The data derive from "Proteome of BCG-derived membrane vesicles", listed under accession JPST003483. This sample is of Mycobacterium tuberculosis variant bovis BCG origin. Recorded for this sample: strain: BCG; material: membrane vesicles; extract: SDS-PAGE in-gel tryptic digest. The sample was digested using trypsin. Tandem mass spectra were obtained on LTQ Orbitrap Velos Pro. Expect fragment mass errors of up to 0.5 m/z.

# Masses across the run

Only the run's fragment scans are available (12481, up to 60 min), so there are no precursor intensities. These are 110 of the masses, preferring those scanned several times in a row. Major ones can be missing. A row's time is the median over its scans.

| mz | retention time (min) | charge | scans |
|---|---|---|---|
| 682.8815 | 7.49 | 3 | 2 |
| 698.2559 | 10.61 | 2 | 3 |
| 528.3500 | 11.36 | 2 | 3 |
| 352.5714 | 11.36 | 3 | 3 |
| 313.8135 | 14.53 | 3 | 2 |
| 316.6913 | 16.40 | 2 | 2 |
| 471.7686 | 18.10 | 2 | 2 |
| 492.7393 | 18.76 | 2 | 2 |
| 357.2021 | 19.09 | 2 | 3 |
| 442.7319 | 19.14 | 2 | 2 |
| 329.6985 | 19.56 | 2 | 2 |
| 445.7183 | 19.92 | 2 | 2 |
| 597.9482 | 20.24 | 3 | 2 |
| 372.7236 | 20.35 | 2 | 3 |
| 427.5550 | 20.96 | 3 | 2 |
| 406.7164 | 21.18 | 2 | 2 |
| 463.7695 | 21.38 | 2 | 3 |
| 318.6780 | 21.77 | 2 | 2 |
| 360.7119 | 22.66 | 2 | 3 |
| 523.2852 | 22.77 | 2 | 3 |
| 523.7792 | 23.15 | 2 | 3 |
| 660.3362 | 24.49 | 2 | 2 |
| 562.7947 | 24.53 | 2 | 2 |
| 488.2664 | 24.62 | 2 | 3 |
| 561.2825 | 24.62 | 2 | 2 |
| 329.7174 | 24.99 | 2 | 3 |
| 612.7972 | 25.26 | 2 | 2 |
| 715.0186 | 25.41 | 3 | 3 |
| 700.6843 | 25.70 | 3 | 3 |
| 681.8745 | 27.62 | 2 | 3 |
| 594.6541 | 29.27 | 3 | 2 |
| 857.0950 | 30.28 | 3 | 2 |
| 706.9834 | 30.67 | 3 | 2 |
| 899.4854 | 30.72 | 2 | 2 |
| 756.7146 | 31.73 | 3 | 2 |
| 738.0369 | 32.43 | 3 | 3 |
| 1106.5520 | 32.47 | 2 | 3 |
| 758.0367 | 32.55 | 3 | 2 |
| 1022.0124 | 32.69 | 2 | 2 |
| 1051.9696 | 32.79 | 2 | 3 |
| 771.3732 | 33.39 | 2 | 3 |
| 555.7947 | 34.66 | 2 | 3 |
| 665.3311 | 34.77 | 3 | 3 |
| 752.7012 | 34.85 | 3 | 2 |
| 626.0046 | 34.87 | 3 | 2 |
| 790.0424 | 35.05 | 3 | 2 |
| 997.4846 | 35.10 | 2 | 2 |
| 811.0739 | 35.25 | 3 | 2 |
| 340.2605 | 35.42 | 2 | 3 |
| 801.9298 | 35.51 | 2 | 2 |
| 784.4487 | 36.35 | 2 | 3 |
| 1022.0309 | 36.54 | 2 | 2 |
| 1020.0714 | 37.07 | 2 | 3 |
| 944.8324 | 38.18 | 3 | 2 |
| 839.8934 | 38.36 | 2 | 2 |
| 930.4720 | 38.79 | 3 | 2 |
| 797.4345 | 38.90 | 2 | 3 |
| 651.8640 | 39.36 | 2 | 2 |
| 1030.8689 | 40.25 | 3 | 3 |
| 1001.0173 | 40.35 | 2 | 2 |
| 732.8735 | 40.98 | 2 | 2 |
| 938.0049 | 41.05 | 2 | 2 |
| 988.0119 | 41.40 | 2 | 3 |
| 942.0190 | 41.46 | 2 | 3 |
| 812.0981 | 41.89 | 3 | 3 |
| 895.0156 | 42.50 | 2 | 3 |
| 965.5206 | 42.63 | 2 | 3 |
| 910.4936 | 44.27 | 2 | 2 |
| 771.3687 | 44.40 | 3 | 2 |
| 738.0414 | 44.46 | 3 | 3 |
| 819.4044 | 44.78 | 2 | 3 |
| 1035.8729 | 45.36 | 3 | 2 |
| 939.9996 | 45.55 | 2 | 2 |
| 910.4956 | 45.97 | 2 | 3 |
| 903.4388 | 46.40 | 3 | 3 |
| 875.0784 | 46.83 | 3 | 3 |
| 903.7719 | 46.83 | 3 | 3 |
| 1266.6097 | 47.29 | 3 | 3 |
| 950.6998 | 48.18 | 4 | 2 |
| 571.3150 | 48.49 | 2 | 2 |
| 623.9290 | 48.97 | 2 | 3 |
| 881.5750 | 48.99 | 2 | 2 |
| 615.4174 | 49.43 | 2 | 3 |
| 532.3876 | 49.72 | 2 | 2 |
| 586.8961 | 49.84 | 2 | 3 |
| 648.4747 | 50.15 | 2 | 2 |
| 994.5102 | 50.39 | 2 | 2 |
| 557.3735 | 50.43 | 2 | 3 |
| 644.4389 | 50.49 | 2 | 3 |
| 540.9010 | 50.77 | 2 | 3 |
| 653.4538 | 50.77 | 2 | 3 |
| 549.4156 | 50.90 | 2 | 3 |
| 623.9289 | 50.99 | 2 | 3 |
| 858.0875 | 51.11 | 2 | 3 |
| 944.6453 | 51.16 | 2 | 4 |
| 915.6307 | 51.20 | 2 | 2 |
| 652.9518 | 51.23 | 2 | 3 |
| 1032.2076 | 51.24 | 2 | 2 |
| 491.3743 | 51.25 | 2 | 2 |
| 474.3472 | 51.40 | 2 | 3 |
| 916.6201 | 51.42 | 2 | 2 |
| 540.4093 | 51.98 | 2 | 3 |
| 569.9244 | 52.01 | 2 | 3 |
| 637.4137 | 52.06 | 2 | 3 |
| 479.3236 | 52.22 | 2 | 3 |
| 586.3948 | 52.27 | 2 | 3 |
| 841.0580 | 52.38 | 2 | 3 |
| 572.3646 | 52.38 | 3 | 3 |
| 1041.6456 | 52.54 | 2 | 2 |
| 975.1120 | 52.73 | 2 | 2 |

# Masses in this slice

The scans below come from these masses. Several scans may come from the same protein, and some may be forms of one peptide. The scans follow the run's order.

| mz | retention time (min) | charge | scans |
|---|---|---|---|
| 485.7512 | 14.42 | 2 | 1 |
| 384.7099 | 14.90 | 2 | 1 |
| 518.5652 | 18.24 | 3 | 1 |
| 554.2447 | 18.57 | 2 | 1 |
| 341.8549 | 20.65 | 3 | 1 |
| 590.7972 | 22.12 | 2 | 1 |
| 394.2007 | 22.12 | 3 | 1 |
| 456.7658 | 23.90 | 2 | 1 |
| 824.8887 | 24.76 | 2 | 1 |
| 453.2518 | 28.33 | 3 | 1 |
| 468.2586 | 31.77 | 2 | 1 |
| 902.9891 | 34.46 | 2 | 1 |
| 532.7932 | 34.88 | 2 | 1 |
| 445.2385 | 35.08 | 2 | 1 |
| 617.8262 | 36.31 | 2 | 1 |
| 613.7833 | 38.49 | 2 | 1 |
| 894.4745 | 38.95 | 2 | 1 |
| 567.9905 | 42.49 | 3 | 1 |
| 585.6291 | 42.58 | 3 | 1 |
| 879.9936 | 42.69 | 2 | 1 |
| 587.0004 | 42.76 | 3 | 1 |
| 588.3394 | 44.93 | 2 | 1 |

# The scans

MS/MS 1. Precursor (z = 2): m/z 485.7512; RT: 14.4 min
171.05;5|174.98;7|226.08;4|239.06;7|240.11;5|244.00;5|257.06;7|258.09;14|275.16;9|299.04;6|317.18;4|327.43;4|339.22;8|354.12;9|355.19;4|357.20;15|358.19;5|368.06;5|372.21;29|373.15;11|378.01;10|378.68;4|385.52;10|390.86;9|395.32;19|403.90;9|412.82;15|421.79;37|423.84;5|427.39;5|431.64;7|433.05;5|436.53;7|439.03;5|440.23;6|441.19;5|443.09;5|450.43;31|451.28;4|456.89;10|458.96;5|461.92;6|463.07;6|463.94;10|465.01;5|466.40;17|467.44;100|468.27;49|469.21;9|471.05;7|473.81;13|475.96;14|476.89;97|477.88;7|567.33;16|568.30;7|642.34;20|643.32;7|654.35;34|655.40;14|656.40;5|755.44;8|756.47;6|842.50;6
Identified fragments: 174.98 (y1+) | 466.40 (y3+) | 567.33 (y4+) | 654.35 (y5+) | 755.44 (y6+) | 842.50 (y7+) | 421.79 (y7++) | 450.43 (y8++) | 317.18 (b4+) | 299.04 (b4-H2O+) | 476.89 (parent-H2O++) | 568.30 (y4+ isotope) | 655.40 (y5+ isotope)
Best match: AGSTSTYKR [very likely, 95%]
From: Phthiotriol/phenolphthiotriol dimycocerosates methyltransferase (Rv2952, P9WIN3)

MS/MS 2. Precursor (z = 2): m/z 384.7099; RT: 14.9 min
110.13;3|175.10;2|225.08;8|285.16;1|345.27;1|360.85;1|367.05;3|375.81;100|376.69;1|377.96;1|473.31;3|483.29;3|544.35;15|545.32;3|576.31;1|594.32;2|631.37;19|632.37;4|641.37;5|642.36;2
Identified fragments: 175.10 (y1+) | 345.27 (y3+) | 473.31 (y4+) | 544.35 (y5+) | 631.37 (y6+) | 225.08 (b2+) | 594.32 (b6+) | 576.31 (b6-H2O+) | 375.81 (parent-H2O++) | 545.32 (y5+ isotope) | 632.37 (y6+ isotope)
Best match: HSAQGLR [near certain, 99%]
From: Cationic amino acid transport integral membrane protein (puuP, A0A655IFJ0)

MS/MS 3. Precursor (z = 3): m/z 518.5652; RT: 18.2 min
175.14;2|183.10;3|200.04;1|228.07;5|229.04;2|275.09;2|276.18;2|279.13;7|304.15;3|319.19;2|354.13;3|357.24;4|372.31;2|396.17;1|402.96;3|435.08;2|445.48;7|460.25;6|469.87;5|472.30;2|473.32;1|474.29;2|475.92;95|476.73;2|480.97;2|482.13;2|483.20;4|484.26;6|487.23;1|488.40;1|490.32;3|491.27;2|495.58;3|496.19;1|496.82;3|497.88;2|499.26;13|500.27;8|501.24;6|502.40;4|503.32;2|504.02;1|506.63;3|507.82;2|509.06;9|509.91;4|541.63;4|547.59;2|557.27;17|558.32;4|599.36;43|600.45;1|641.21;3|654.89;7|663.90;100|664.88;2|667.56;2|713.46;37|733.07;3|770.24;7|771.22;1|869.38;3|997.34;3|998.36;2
Identified fragments: 175.14 (y1+) | 276.18 (y2+) | 460.25 (y4+) | 557.27 (y5+) | 279.13 (y5++) | 484.26 (y9++) | 541.63 (y10++) | 599.36 (y11++) | 663.90 (y12++) | 713.46 (y13++) | 475.92 (y13+++) | 228.07 (b3+) | 357.24 (b4+) | 997.34 (b10+) | 499.26 (b10++) | 547.59 (b11++) | 558.32 (y5+ isotope) | 998.36 (b10+ isotope)
Best match: GAVEDDSHADPPSTR [near certain, 99%]
From: Transporter (chaA, A0A655AC01)

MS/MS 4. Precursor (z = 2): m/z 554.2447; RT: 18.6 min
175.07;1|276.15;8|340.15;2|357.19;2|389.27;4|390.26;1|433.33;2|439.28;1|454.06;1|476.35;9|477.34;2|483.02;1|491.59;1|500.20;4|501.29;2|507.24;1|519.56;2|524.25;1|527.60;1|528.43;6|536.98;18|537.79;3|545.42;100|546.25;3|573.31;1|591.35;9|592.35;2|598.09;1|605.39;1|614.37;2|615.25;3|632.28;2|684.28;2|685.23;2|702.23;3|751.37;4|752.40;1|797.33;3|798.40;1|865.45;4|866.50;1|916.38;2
Identified fragments: 276.15 (y2+) | 389.27 (y3+) | 476.35 (y4+) | 591.35 (y5+) | 751.37 (y6+) | 865.45 (y7+) | 433.33 (y7++) | 357.19 (b3+) | 632.28 (b5+) | 340.15 (b3-NH3+) | 500.20 (b4-NH3+) | 615.25 (b5-NH3+) | 702.23 (b6-NH3+) | 916.38 (b8-NH3+) | 545.42 (parent-H2O++) | 390.26 (y3+ isotope) | 477.34 (y4+ isotope) | 592.35 (y5+ isotope) | 752.40 (y6+ isotope) | 866.50 (y7+ isotope)
Best match: QNNC(cam)DSLTR [near certain, 99%]
From: Cytochrome D ubiquinol oxidase subunit I (cydA, A0A654ZUJ6)

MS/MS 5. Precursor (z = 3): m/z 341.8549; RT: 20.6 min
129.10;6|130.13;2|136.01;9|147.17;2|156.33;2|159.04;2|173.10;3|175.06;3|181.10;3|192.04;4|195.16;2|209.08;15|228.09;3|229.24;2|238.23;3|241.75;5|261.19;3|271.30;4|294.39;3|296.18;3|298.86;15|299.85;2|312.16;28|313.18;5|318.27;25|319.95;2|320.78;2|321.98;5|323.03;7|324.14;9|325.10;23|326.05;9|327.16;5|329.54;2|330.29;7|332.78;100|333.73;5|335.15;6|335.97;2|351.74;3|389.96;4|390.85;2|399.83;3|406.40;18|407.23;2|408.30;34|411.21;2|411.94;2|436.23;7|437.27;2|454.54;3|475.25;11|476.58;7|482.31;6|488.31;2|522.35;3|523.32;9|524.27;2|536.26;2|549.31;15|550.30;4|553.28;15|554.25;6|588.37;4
Identified fragments: 175.06 (y1+) | 312.16 (y2+) | 475.25 (y3+) | 588.37 (y4+) | 351.74 (y5++) | 408.30 (y6++) | 318.27 (y7+++) | 209.08 (b2+) | 436.23 (b4+) | 549.31 (b5+) | 181.10 (a2+) | 136.01 (Imm-Y) | 437.27 (b4+ isotope) | 550.30 (b5+ isotope)
Best match: AHINLYHR [near certain, 99%]
From: Phthiotriol/phenolphthiotriol dimycocerosates methyltransferase (Rv2952, P9WIN3)

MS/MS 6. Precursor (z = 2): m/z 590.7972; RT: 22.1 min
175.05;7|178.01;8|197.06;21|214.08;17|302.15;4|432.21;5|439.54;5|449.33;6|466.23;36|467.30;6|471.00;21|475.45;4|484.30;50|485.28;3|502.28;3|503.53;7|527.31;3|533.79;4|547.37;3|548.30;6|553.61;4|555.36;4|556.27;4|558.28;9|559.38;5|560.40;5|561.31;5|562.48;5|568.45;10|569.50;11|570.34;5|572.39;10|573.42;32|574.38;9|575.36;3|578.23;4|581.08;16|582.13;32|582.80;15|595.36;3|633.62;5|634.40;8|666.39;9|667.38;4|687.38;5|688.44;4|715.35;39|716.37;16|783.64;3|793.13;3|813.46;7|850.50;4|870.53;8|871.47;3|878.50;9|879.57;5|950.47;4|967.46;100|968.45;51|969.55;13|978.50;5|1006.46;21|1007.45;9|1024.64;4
Identified fragments: 175.05 (y1+) | 466.23 (y3+) | 595.36 (y4+) | 666.39 (y5+) | 813.46 (y6+) | 870.53 (y7+) | 967.46 (y8+) | 484.30 (y8++) | 214.08 (b2+) | 715.35 (b7+) | 878.50 (b8+) | 1006.46 (b9+) | 578.23 (y4-NH3+) | 950.47 (y8-NH3+) | 197.06 (b2-NH3+) | 558.28 (a6+) | 687.38 (a7+) | 978.50 (a9+) | 582.13 (parent-H2O++) | 467.30 (y3+ isotope) | 667.38 (y5+ isotope) | 716.37 (b7+ isotope) | 871.47 (y7+ isotope) | 879.57 (b8+ isotope) | 968.45 (y8+ isotope) | 1007.45 (b9+ isotope)
Best match: GRPGFAEYQR [near certain, 99%]
From: 3-oxo-5-alpha-steroid 4-dehydrogenase (A4S10_00472, A0A0E9AFZ9)

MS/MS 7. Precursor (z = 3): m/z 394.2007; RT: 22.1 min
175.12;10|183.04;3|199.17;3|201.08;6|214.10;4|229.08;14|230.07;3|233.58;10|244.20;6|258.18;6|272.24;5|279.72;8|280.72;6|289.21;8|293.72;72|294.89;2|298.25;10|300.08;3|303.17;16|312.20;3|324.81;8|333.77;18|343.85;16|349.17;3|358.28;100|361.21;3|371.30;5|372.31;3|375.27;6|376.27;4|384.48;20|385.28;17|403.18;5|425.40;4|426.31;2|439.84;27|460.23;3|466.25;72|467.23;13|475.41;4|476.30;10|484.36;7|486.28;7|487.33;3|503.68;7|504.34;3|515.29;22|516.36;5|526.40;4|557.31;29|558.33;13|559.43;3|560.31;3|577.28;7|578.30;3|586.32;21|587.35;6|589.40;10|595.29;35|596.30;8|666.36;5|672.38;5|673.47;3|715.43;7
The same neutral mass as scan 6, at another charge and at about the same time. Recurring here: scan 6's b2+, b7+, y1+, y3+, y4+, y5+ and y8++.
Identified fragments: 175.12 (y1+) | 303.17 (y2+) | 466.25 (y3+) | 595.29 (y4+) | 298.25 (y4++) | 666.36 (y5+) | 333.77 (y5++) | 484.36 (y8++) | 214.10 (b2+) | 515.29 (b5+) | 258.18 (b5++) | 586.32 (b6+) | 293.72 (b6++) | 715.43 (b7+) | 358.28 (b7++) | 439.84 (b8++) | 577.28 (y4-H2O+) | 467.23 (y3+ isotope) | 516.36 (b5+ isotope) | 587.35 (b6+ isotope) | 596.30 (y4+ isotope)
Best match: GRPGFAEYQR [near certain, 99%]
From: 3-oxo-5-alpha-steroid 4-dehydrogenase (A4S10_00472, A0A0E9AFZ9)

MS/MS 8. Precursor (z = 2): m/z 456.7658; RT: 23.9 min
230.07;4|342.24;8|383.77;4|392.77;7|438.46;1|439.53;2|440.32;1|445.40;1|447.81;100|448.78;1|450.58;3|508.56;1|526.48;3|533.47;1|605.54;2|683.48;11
Identified fragments: 683.48 (y6+) | 392.77 (y7++) | 230.07 (b3+) | 383.77 (y7-H2O++) | 447.81 (parent-H2O++)
Best match: GATPVQALR [very likely, 85%]; or something unlisted [long shot, 15%]
From: 3-oxo-5-alpha-steroid 4-dehydrogenase (A4S10_00472, A0A0E9AFZ9)

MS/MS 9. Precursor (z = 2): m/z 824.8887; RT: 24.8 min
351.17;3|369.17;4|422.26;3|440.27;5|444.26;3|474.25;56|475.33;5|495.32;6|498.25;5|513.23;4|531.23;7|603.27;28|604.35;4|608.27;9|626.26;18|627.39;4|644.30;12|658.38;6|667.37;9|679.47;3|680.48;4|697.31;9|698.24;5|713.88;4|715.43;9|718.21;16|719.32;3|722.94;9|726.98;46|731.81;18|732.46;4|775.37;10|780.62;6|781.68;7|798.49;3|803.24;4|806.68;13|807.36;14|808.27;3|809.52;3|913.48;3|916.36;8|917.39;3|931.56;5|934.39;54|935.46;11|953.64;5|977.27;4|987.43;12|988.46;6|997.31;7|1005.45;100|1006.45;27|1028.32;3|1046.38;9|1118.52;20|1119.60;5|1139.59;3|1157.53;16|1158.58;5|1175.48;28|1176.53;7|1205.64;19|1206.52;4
Identified fragments: 474.25 (y4+) | 603.27 (y5+) | 718.21 (y6+) | 934.39 (y8+) | 1005.45 (y9+) | 1118.52 (y10+) | 1205.64 (y11+) | 667.37 (y12++) | 731.81 (y13++) | 444.26 (b4+) | 531.23 (b5+) | 644.30 (b6+) | 715.43 (b7+) | 931.56 (b9+) | 1046.38 (b10+) | 1175.48 (b11+) | 916.36 (y8-H2O+) | 987.43 (y9-H2O+) | 722.94 (y13-H2O++) | 513.23 (b5-H2O+) | 626.26 (b6-H2O+) | 697.31 (b7-H2O+) | 913.48 (b9-H2O+) | 1157.53 (b11-H2O+) | 475.33 (y4+ isotope) | 604.35 (y5+ isotope) | 719.32 (y6+ isotope) | 935.46 (y8+ isotope) | 1006.45 (y9+ isotope) | 1119.60 (y10+ isotope) | 1176.53 (b11+ isotope) | 1206.52 (y11+ isotope)
Best match: SVEQSIADTDEPTTR [near certain, 99%]
From: Cationic amino acid transport integral membrane protein (puuP, A0A655IFJ0)

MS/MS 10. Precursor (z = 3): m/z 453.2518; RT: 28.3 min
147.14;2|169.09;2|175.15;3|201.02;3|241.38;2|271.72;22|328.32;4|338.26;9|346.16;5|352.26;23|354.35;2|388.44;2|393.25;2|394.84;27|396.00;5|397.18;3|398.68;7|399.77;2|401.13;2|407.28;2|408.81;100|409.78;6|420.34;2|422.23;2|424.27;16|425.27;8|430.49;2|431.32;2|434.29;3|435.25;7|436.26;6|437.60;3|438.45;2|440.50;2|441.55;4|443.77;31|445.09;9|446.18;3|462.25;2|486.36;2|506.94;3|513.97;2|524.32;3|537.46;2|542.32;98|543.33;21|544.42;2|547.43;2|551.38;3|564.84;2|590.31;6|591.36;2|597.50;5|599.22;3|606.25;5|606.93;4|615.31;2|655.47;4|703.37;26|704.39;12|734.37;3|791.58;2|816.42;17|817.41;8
Identified fragments: 147.14 (y1+) | 346.16 (y3+) | 445.09 (y4+) | 271.72 (y5++) | 655.47 (y6+) | 703.37 (b5+) | 352.26 (b5++) | 816.42 (b6+) | 408.81 (b6++) | 506.94 (b8++) | 338.26 (b8+++) | 606.25 (b10++) | 542.32 (y5+ or b9++) | 446.18 (y4+ isotope) | 704.39 (b5+ isotope) | 817.41 (b6+ isotope)
Best match: HRDFFLPVAQK [near certain, 99%]
From: Transporter (chaA, A0A655AC01)

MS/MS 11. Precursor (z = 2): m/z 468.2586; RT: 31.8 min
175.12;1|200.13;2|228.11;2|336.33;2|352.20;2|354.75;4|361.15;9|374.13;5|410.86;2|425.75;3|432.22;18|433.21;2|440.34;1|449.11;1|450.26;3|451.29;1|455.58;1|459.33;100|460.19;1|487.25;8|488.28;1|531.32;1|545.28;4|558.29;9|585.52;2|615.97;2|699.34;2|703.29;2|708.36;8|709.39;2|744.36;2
Identified fragments: 175.12 (y1+) | 361.15 (y2+) | 432.22 (y3+) | 545.28 (y4+) | 708.36 (y5+) | 354.75 (y5++) | 374.13 (b3-NH3+) | 487.25 (b4-NH3+) | 558.29 (b5-NH3+) | 200.13 (a2+) | 459.33 (parent-H2O++) | 433.21 (y3+ isotope) | 488.28 (b4-NH3+ isotope) | 709.39 (y5+ isotope)
Best match: QVYLAWR [very likely, 95%]
From: Methanethiol S-methyltransferase (mddA, O05883)

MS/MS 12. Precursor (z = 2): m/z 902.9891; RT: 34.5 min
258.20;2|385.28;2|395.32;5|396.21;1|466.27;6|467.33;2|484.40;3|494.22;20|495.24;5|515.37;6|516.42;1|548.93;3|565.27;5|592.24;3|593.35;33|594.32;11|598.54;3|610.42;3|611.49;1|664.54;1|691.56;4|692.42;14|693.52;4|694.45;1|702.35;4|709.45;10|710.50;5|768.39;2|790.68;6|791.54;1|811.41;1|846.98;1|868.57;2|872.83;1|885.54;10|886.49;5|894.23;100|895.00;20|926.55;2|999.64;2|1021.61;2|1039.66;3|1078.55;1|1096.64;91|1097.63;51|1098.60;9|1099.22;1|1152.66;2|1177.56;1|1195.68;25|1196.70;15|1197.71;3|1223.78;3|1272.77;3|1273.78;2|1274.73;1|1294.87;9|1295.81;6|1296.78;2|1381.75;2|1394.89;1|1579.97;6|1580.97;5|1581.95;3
Identified fragments: 515.37 (y4+) | 885.54 (y8+) | 1096.64 (y10+) | 548.93 (y10++) | 1195.68 (y11+) | 598.54 (y11++) | 1294.87 (y12+) | 1579.97 (y14+) | 790.68 (y14++) | 610.42 (b5+) | 709.45 (b6+) | 395.32 (b3-NH3+) | 494.22 (b4-NH3+) | 592.24 (b5-H2O+) | 593.35 (b5-NH3+) | 691.56 (b6-H2O+) | 692.42 (b6-NH3+) | 1272.77 (b12-H2O+) | 894.23 (parent-H2O++) | 396.21 (b3-NH3+ isotope) | 495.24 (b4-NH3+ isotope) | 516.42 (y4+ isotope) | 594.32 (b5-NH3+ isotope) | 611.49 (b5+ isotope) | 693.52 (b6-NH3+ isotope) | 710.50 (b6+ isotope) | 886.49 (y8+ isotope) | 1097.63 (y10+ isotope) | 1196.70 (y11+ isotope) | 1295.81 (y12+ isotope) | 1580.97 (y14+ isotope)
Best match: QPWVVVPNPTGDQLVR [very likely, 90%]
From: Cytochrome D ubiquinol oxidase subunit I (cydA, A0A654ZUJ6)

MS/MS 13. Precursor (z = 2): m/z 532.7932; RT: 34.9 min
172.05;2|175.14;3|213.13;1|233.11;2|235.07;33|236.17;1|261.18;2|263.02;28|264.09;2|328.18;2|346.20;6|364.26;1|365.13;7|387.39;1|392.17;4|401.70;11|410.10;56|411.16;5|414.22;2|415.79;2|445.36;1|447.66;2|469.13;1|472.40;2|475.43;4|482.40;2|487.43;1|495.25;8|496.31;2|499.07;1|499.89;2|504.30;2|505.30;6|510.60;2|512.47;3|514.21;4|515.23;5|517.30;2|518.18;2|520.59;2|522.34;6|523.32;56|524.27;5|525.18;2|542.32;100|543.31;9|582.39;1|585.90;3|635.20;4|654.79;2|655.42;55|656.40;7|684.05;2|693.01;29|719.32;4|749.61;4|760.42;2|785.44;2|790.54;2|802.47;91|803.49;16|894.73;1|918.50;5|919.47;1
Relative to scan 10, this peptide measures about 293.16 Da lighter. The peaks in common include scan 10's y3+ and y6+. Moved by the same mass: scan 10's b5+ to 410.10 (b3+ here), b6+ to 523.32 (b4+ here).
Identified fragments: 346.20 (y3+) | 542.32 (y5+) | 655.42 (y6+) | 802.47 (y7+) | 401.70 (y7++) | 475.43 (y8++) | 263.02 (b2+) | 410.10 (b3+) | 523.32 (b4+) | 719.32 (b6+) | 790.54 (b7+) | 918.50 (b8+) | 392.17 (b3-H2O+) | 505.30 (b4-H2O+) | 235.07 (a2+) | 495.25 (a4+) | 411.16 (b3+ isotope) | 543.31 (y5+ isotope) | 656.40 (y6+ isotope) | 803.49 (y7+ isotope) | 919.47 (b8+ isotope)
Best match: DFFLPVAQK [near certain, 99%]
From: Transporter (chaA, A0A655AC01)

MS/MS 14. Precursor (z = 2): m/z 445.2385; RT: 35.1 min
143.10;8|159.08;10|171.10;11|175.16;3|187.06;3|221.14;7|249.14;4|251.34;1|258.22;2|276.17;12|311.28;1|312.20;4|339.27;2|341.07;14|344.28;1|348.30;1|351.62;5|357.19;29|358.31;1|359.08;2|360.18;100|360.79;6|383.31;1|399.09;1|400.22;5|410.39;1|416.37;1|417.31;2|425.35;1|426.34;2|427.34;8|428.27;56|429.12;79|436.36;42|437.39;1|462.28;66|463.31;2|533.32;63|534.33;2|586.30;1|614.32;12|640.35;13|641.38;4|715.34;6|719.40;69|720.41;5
Identified fragments: 175.16 (y1+) | 276.17 (y2+) | 462.28 (y3+) | 533.32 (y4+) | 719.40 (y5+) | 360.18 (y5++) | 171.10 (b2+) | 357.19 (b3+) | 428.27 (b4+) | 614.32 (b5+) | 715.34 (b6+) | 143.10 (a2+) | 400.22 (a4+) | 436.36 (parent-H2O++) | 159.08 (Imm-W) | 358.31 (b3+ isotope) | 463.31 (y3+ isotope) | 534.33 (y4+ isotope) | 720.41 (y5+ isotope)
Best match: GLWAWTR [near certain, 99%]
From: 3-oxo-5-alpha-steroid 4-dehydrogenase (A4S10_00472, A0A0E9AFZ9)

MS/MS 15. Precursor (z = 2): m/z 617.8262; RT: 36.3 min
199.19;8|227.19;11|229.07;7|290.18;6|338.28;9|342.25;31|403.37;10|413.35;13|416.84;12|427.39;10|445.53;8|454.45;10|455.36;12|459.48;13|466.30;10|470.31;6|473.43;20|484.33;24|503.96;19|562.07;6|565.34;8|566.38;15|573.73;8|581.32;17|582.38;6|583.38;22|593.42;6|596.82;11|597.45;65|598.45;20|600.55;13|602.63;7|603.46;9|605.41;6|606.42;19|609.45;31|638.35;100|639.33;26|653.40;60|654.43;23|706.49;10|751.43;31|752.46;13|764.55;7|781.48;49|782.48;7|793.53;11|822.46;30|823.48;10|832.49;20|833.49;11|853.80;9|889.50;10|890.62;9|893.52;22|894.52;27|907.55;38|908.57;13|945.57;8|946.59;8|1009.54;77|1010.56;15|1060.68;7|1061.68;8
Identified fragments: 338.28 (y2+) | 466.30 (y3+) | 581.32 (y4+) | 638.35 (y5+) | 751.43 (y6+) | 822.46 (y7+) | 893.52 (y8+) | 503.96 (y9++) | 229.07 (b2+) | 342.25 (b3+) | 413.35 (b4+) | 484.33 (b5+) | 597.45 (b6+) | 1060.68 (b10+) | 582.38 (y4+ isotope) | 598.45 (b6+ isotope) | 639.33 (y5+ isotope) | 752.46 (y6+ isotope) | 823.48 (y7+ isotope)
Best match: DLLAALGDQYR [near certain, 99%]
From: Methanethiol S-methyltransferase (mddA, O05883)

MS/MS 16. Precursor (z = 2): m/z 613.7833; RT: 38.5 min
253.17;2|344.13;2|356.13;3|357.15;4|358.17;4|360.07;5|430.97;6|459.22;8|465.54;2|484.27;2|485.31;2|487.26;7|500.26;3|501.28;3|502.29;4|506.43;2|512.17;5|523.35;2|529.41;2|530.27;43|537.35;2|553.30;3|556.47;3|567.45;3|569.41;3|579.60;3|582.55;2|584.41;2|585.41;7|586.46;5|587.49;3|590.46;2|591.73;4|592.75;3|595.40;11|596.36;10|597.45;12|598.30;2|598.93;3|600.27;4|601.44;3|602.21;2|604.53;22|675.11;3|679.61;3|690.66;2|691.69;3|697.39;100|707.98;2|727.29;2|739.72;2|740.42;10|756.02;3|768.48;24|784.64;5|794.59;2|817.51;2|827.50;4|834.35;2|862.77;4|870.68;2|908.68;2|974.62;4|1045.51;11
Identified fragments: 253.17 (y2+) | 487.26 (y4+) | 600.27 (y5+) | 697.39 (y6+) | 768.48 (y7+) | 360.07 (b3+) | 459.22 (b4+) | 530.27 (b5+) | 740.42 (b7+) | 827.50 (b8+) | 974.62 (b9+) | 1045.51 (b10+) | 512.17 (b5-H2O+) | 502.29 (a5+) | 604.53 (parent-H2O++)
Best match: DDEVAPLSFAY [near certain, 99%]
From: Cytochrome D ubiquinol oxidase subunit I (cydA, A0A654ZUJ6)

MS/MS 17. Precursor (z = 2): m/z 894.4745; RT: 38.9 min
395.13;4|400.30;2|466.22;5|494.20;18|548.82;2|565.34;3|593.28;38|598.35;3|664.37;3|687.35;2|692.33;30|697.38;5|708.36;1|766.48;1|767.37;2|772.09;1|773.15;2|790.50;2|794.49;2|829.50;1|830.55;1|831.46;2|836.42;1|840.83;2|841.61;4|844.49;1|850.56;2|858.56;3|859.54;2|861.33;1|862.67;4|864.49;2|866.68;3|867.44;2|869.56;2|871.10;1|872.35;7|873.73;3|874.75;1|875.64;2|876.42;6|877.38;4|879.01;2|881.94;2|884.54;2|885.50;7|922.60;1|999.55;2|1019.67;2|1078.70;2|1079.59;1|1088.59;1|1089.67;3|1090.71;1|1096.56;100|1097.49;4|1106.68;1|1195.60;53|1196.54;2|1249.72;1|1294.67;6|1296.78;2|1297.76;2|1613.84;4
Relative to scan 12, the neutral mass is about 17.03 Da lighter. The peaks in common include that scan's y10+, y10++, y11+, y11++, y12+ and y14++. Moved by the same mass: scan 12's b5+ to 593.28, b6+ to 692.33.
Identified fragments: 687.35 (y6+) | 1096.56 (y10+) | 548.82 (y10++) | 1195.60 (y11+) | 598.35 (y11++) | 1294.67 (y12+) | 697.38 (y13++) | 790.50 (y14++) | 395.13 (b3+) | 494.20 (b4+) | 593.28 (b5+) | 692.33 (b6+) | 1613.84 (b15+) | 466.22 (a4+) | 565.34 (a5+) | 664.37 (a6+) | 1097.49 (y10+ isotope) | 1196.54 (y11+ isotope)
Best match: (pyro)-QPWVVVPNPTGDQLVR [near certain, 99%]
From: Cytochrome D ubiquinol oxidase subunit I (cydA, A0A654ZUJ6)

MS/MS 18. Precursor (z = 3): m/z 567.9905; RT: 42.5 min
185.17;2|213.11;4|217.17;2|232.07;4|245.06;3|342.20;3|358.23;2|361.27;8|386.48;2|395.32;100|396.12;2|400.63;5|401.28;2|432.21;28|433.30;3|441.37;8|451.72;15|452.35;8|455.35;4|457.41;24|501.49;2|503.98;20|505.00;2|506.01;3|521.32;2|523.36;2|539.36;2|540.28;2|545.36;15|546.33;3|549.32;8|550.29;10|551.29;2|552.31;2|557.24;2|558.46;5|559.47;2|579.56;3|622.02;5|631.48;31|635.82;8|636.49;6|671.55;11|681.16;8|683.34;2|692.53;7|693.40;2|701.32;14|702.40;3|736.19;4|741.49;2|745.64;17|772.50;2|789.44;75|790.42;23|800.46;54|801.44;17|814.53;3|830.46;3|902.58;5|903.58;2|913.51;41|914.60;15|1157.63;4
Identified fragments: 232.07 (y2+) | 361.27 (y3+) | 432.21 (y4+) | 545.36 (y5+) | 692.53 (y6+) | 789.44 (y7+) | 395.32 (y7++) | 902.58 (y8+) | 451.72 (y8++) | 631.48 (y11++) | 681.16 (y12++) | 745.64 (y13++) | 213.11 (b2+) | 342.20 (b3+) | 441.37 (b4+) | 701.32 (b6+) | 800.46 (b7+) | 913.51 (b8+) | 457.41 (b8++) | 506.01 (b9++) | 1157.63 (b10+) | 579.56 (b10++) | 635.82 (b11++) | 671.55 (b12++) | 683.34 (b6-H2O+) | 185.17 (a2+) | 433.30 (y4+ isotope) | 546.33 (y5+ isotope) | 693.40 (y6+ isotope) | 702.40 (b6+ isotope) | 790.42 (y7+ isotope) | 801.44 (b7+ isotope) | 903.58 (y8+ isotope) | 914.60 (b8+ isotope)
Best match: VIEVPYVLPFLAEGR [near certain, 99%]
From: Cytochrome D ubiquinol oxidase subunit I (cydA, A0A654ZUJ6)

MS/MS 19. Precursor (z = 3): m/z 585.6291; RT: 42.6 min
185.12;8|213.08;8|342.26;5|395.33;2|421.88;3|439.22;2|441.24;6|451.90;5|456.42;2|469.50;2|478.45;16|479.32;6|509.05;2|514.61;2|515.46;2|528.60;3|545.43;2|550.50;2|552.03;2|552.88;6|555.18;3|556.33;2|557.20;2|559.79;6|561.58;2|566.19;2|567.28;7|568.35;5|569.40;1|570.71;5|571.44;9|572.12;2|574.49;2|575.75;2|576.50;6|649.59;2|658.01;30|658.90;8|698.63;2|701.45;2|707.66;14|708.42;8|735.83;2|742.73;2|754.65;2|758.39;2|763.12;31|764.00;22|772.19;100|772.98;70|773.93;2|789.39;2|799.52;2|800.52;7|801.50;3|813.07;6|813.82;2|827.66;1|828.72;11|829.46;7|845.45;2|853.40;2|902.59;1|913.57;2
Identified fragments: none
Best match: unidentified

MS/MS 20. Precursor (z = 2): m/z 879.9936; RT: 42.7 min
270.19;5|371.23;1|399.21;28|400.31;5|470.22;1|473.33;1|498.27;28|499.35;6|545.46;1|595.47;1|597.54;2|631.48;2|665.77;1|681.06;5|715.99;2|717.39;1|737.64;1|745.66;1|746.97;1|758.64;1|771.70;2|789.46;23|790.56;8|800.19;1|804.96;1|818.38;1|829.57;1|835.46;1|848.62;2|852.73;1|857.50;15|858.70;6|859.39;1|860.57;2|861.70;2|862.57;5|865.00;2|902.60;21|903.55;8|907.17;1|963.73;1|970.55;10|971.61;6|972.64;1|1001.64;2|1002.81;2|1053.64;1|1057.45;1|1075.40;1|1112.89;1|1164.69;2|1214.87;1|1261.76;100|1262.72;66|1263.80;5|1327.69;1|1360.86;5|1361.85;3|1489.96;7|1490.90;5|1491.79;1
Relative to scan 18, the neutral mass is about 57.02 Da heavier. The peaks in common include that scan's y7+, y8+ and y12++. Moved by the same mass: scan 18's b2+ to 270.19, b3+ to 399.21, b4+ to 498.27, b7+ to 857.50, b8+ to 970.55.
Identified fragments: 789.46 (y7+) | 902.60 (y8+) | 1001.64 (y9+) | 1164.69 (y10+) | 1261.76 (y11+) | 1360.86 (y12+) | 681.06 (y12++) | 1489.96 (y13+) | 270.19 (b2+) | 399.21 (b3+) | 498.27 (b4+) | 857.50 (b7+) | 970.55 (b8+) | 400.31 (b3+ isotope) | 499.35 (b4+ isotope) | 790.56 (y7+ isotope) | 858.70 (b7+ isotope) | 903.55 (y8+ isotope) | 971.61 (b8+ isotope) | 1262.72 (y11+ isotope) | 1361.85 (y12+ isotope) | 1490.90 (y13+ isotope)
Best match: (cam)-VIEVPYVLPFLAEGR [likely, 75%]; or something unlisted [long shot, 25%]
From: Cytochrome D ubiquinol oxidase subunit I (cydA, A0A654ZUJ6), if the peptide is right

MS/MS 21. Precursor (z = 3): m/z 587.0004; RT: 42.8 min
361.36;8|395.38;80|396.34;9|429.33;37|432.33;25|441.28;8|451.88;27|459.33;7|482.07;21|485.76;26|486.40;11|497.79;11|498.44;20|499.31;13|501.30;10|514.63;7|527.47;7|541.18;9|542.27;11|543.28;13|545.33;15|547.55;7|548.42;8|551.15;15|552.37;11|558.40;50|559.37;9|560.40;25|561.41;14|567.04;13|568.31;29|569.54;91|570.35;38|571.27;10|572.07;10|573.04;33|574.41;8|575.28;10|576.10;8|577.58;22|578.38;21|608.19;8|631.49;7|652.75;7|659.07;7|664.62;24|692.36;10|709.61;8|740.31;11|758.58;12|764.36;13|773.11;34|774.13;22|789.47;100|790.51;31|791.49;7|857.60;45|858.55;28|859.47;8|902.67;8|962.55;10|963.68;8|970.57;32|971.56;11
Relative to scan 18, the neutral mass is about 57.03 Da heavier. Recurring here: that scan's y4+, y5+, y6+, y7+, y7++, y8+, y8++ and y11++. Moved by the same mass, divided by the ion's charge: that scan's b4+ to 498.44, b6+ to 758.58, b7+ to 857.60, b8+ to 970.57, b8++ to 485.76.
Identified fragments: 361.36 (y3+) | 432.33 (y4+) | 545.33 (y5+) | 692.36 (y6+) | 789.47 (y7+) | 395.38 (y7++) | 902.67 (y8+) | 451.88 (y8++) | 501.30 (y9++) | 631.49 (y11++) | 498.44 (b4+) | 758.58 (b6+) | 857.60 (b7+) | 429.33 (b7++) | 970.57 (b8+) | 485.76 (b8++) | 608.19 (b10++) | 664.62 (b11++) | 527.47 (y5-H2O+) | 790.51 (y7+ isotope) | 858.55 (b7+ isotope) | 971.56 (b8+ isotope)
Best match: (cam)-VIEVPYVLPFLAEGR [toss-up, 55%]; or VIE(cam)VPYVLPFLAEGR [long shot, 20%]; or something unlisted [long shot, 25%]
The site of the modification is ambiguous.
From: Cytochrome D ubiquinol oxidase subunit I (cydA, A0A654ZUJ6), if the peptide is right

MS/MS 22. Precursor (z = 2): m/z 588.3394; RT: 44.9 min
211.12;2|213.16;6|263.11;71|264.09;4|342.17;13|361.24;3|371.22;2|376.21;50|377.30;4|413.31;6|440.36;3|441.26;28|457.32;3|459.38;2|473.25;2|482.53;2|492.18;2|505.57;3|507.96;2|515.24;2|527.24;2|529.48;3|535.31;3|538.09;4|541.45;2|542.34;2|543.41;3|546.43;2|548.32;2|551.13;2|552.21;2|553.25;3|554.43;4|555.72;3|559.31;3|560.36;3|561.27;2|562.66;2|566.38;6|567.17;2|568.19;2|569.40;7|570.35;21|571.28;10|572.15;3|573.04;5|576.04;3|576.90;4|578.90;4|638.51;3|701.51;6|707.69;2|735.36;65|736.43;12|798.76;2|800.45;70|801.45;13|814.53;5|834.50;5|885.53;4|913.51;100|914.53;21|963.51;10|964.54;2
Compared with scan 18, the neutral mass is about 526.29 Da lighter. Recurring here: scan 18's b2+, b3+, b4+, b6+, b7+ and b8+. Shifted by that mass: that scan's y7+ to 263.11 (y2+ here), y8+ to 376.21 (y3+ here).
Identified fragments: 263.11 (y2+) | 376.21 (y3+) | 735.36 (y6+) | 834.50 (y7+) | 963.51 (y8+) | 213.16 (b2+) | 342.17 (b3+) | 441.26 (b4+) | 701.51 (b6+) | 800.45 (b7+) | 913.51 (b8+) | 457.32 (y4-H2O+) | 413.31 (a4+) | 885.53 (a8+) | 377.30 (y3+ isotope) | 736.43 (y6+ isotope) | 801.45 (b7+ isotope) | 914.53 (b8+ isotope) | 964.54 (y8+ isotope)
Best match: VIEVPYVLPF [near certain, 99%]
From: Cytochrome D ubiquinol oxidase subunit I (cydA, A0A654ZUJ6)

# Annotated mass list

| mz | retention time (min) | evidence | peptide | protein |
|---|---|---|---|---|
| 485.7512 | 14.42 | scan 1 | AGSTSTYKR | Rv2952 |
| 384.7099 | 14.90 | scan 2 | HSAQGLR | puuP |
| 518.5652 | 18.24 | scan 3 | GAVEDDSHADPPSTR | chaA |
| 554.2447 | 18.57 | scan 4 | QNNC(cam)DSLTR | cydA |
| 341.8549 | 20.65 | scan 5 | AHINLYHR | Rv2952 |
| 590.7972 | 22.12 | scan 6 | GRPGFAEYQR | 3-oxo-5-alpha-steroid 4-dehydrogenase (A0A0E9AFZ9) |
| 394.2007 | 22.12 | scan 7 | GRPGFAEYQR | 3-oxo-5-alpha-steroid 4-dehydrogenase (A0A0E9AFZ9) |
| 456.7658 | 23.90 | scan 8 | GATPVQALR | 3-oxo-5-alpha-steroid 4-dehydrogenase (A0A0E9AFZ9) |
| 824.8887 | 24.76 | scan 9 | SVEQSIADTDEPTTR | puuP |
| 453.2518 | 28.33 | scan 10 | HRDFFLPVAQK | chaA |
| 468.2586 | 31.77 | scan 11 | QVYLAWR | mddA |
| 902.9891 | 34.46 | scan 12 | QPWVVVPNPTGDQLVR | cydA |
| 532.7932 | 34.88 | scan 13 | DFFLPVAQK | chaA |
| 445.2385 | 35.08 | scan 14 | GLWAWTR | 3-oxo-5-alpha-steroid 4-dehydrogenase (A0A0E9AFZ9) |
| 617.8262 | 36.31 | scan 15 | DLLAALGDQYR | mddA |
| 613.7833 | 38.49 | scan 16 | DDEVAPLSFAY | cydA |
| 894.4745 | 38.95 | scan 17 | (pyro)-QPWVVVPNPTGDQLVR | cydA |
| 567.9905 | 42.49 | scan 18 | VIEVPYVLPFLAEGR | cydA |
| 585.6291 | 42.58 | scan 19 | unknown | - |
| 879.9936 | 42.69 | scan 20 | (cam)-VIEVPYVLPFLAEGR (uncertain) | cydA, if the peptide is right |
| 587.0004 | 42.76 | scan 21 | (cam)-VIEVPYVLPFLAEGR (uncertain) | cydA, if the peptide is right |
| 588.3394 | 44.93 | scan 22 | VIEVPYVLPF | cydA |

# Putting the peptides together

- Scans 1 and 5: 2 peptides of Phthiotriol/phenolphthiotriol dimycocerosates methyltransferase (Rv2952, P9WIN3). These scans cover residues 13-21 and 65-72 of its 270 residues.
- Scans 2 and 9: 2 peptides of Cationic amino acid transport integral membrane protein (puuP, A0A655IFJ0). These scans cover residues 136-150 and 606-612 of its 622 residues.
- Scans 3, 10 and 13: 3 peptides of Transporter (chaA, A0A655AC01). These scans cover residues 186-211 of its 360 residues.
- Scans 4, 12, 16, 17, 18 and 22: 5 peptides of Cytochrome D ubiquinol oxidase subunit I (cydA, A0A654ZUJ6). These scans cover residues 282-305, 400-415 and 475-485 of its 485 residues. Scans 20 and 21 may belong here too.
- Scans 6, 7, 8 and 14: 3 peptides of 3-oxo-5-alpha-steroid 4-dehydrogenase (A4S10_00472, A0A0E9AFZ9). These scans cover residues 97-105, 177-183 and 236-245 of its 260 residues.
- Scans 11 and 15: 2 peptides of Methanethiol S-methyltransferase (mddA, O05883). These scans cover residues 150-156 and 217-227 of its 244 residues.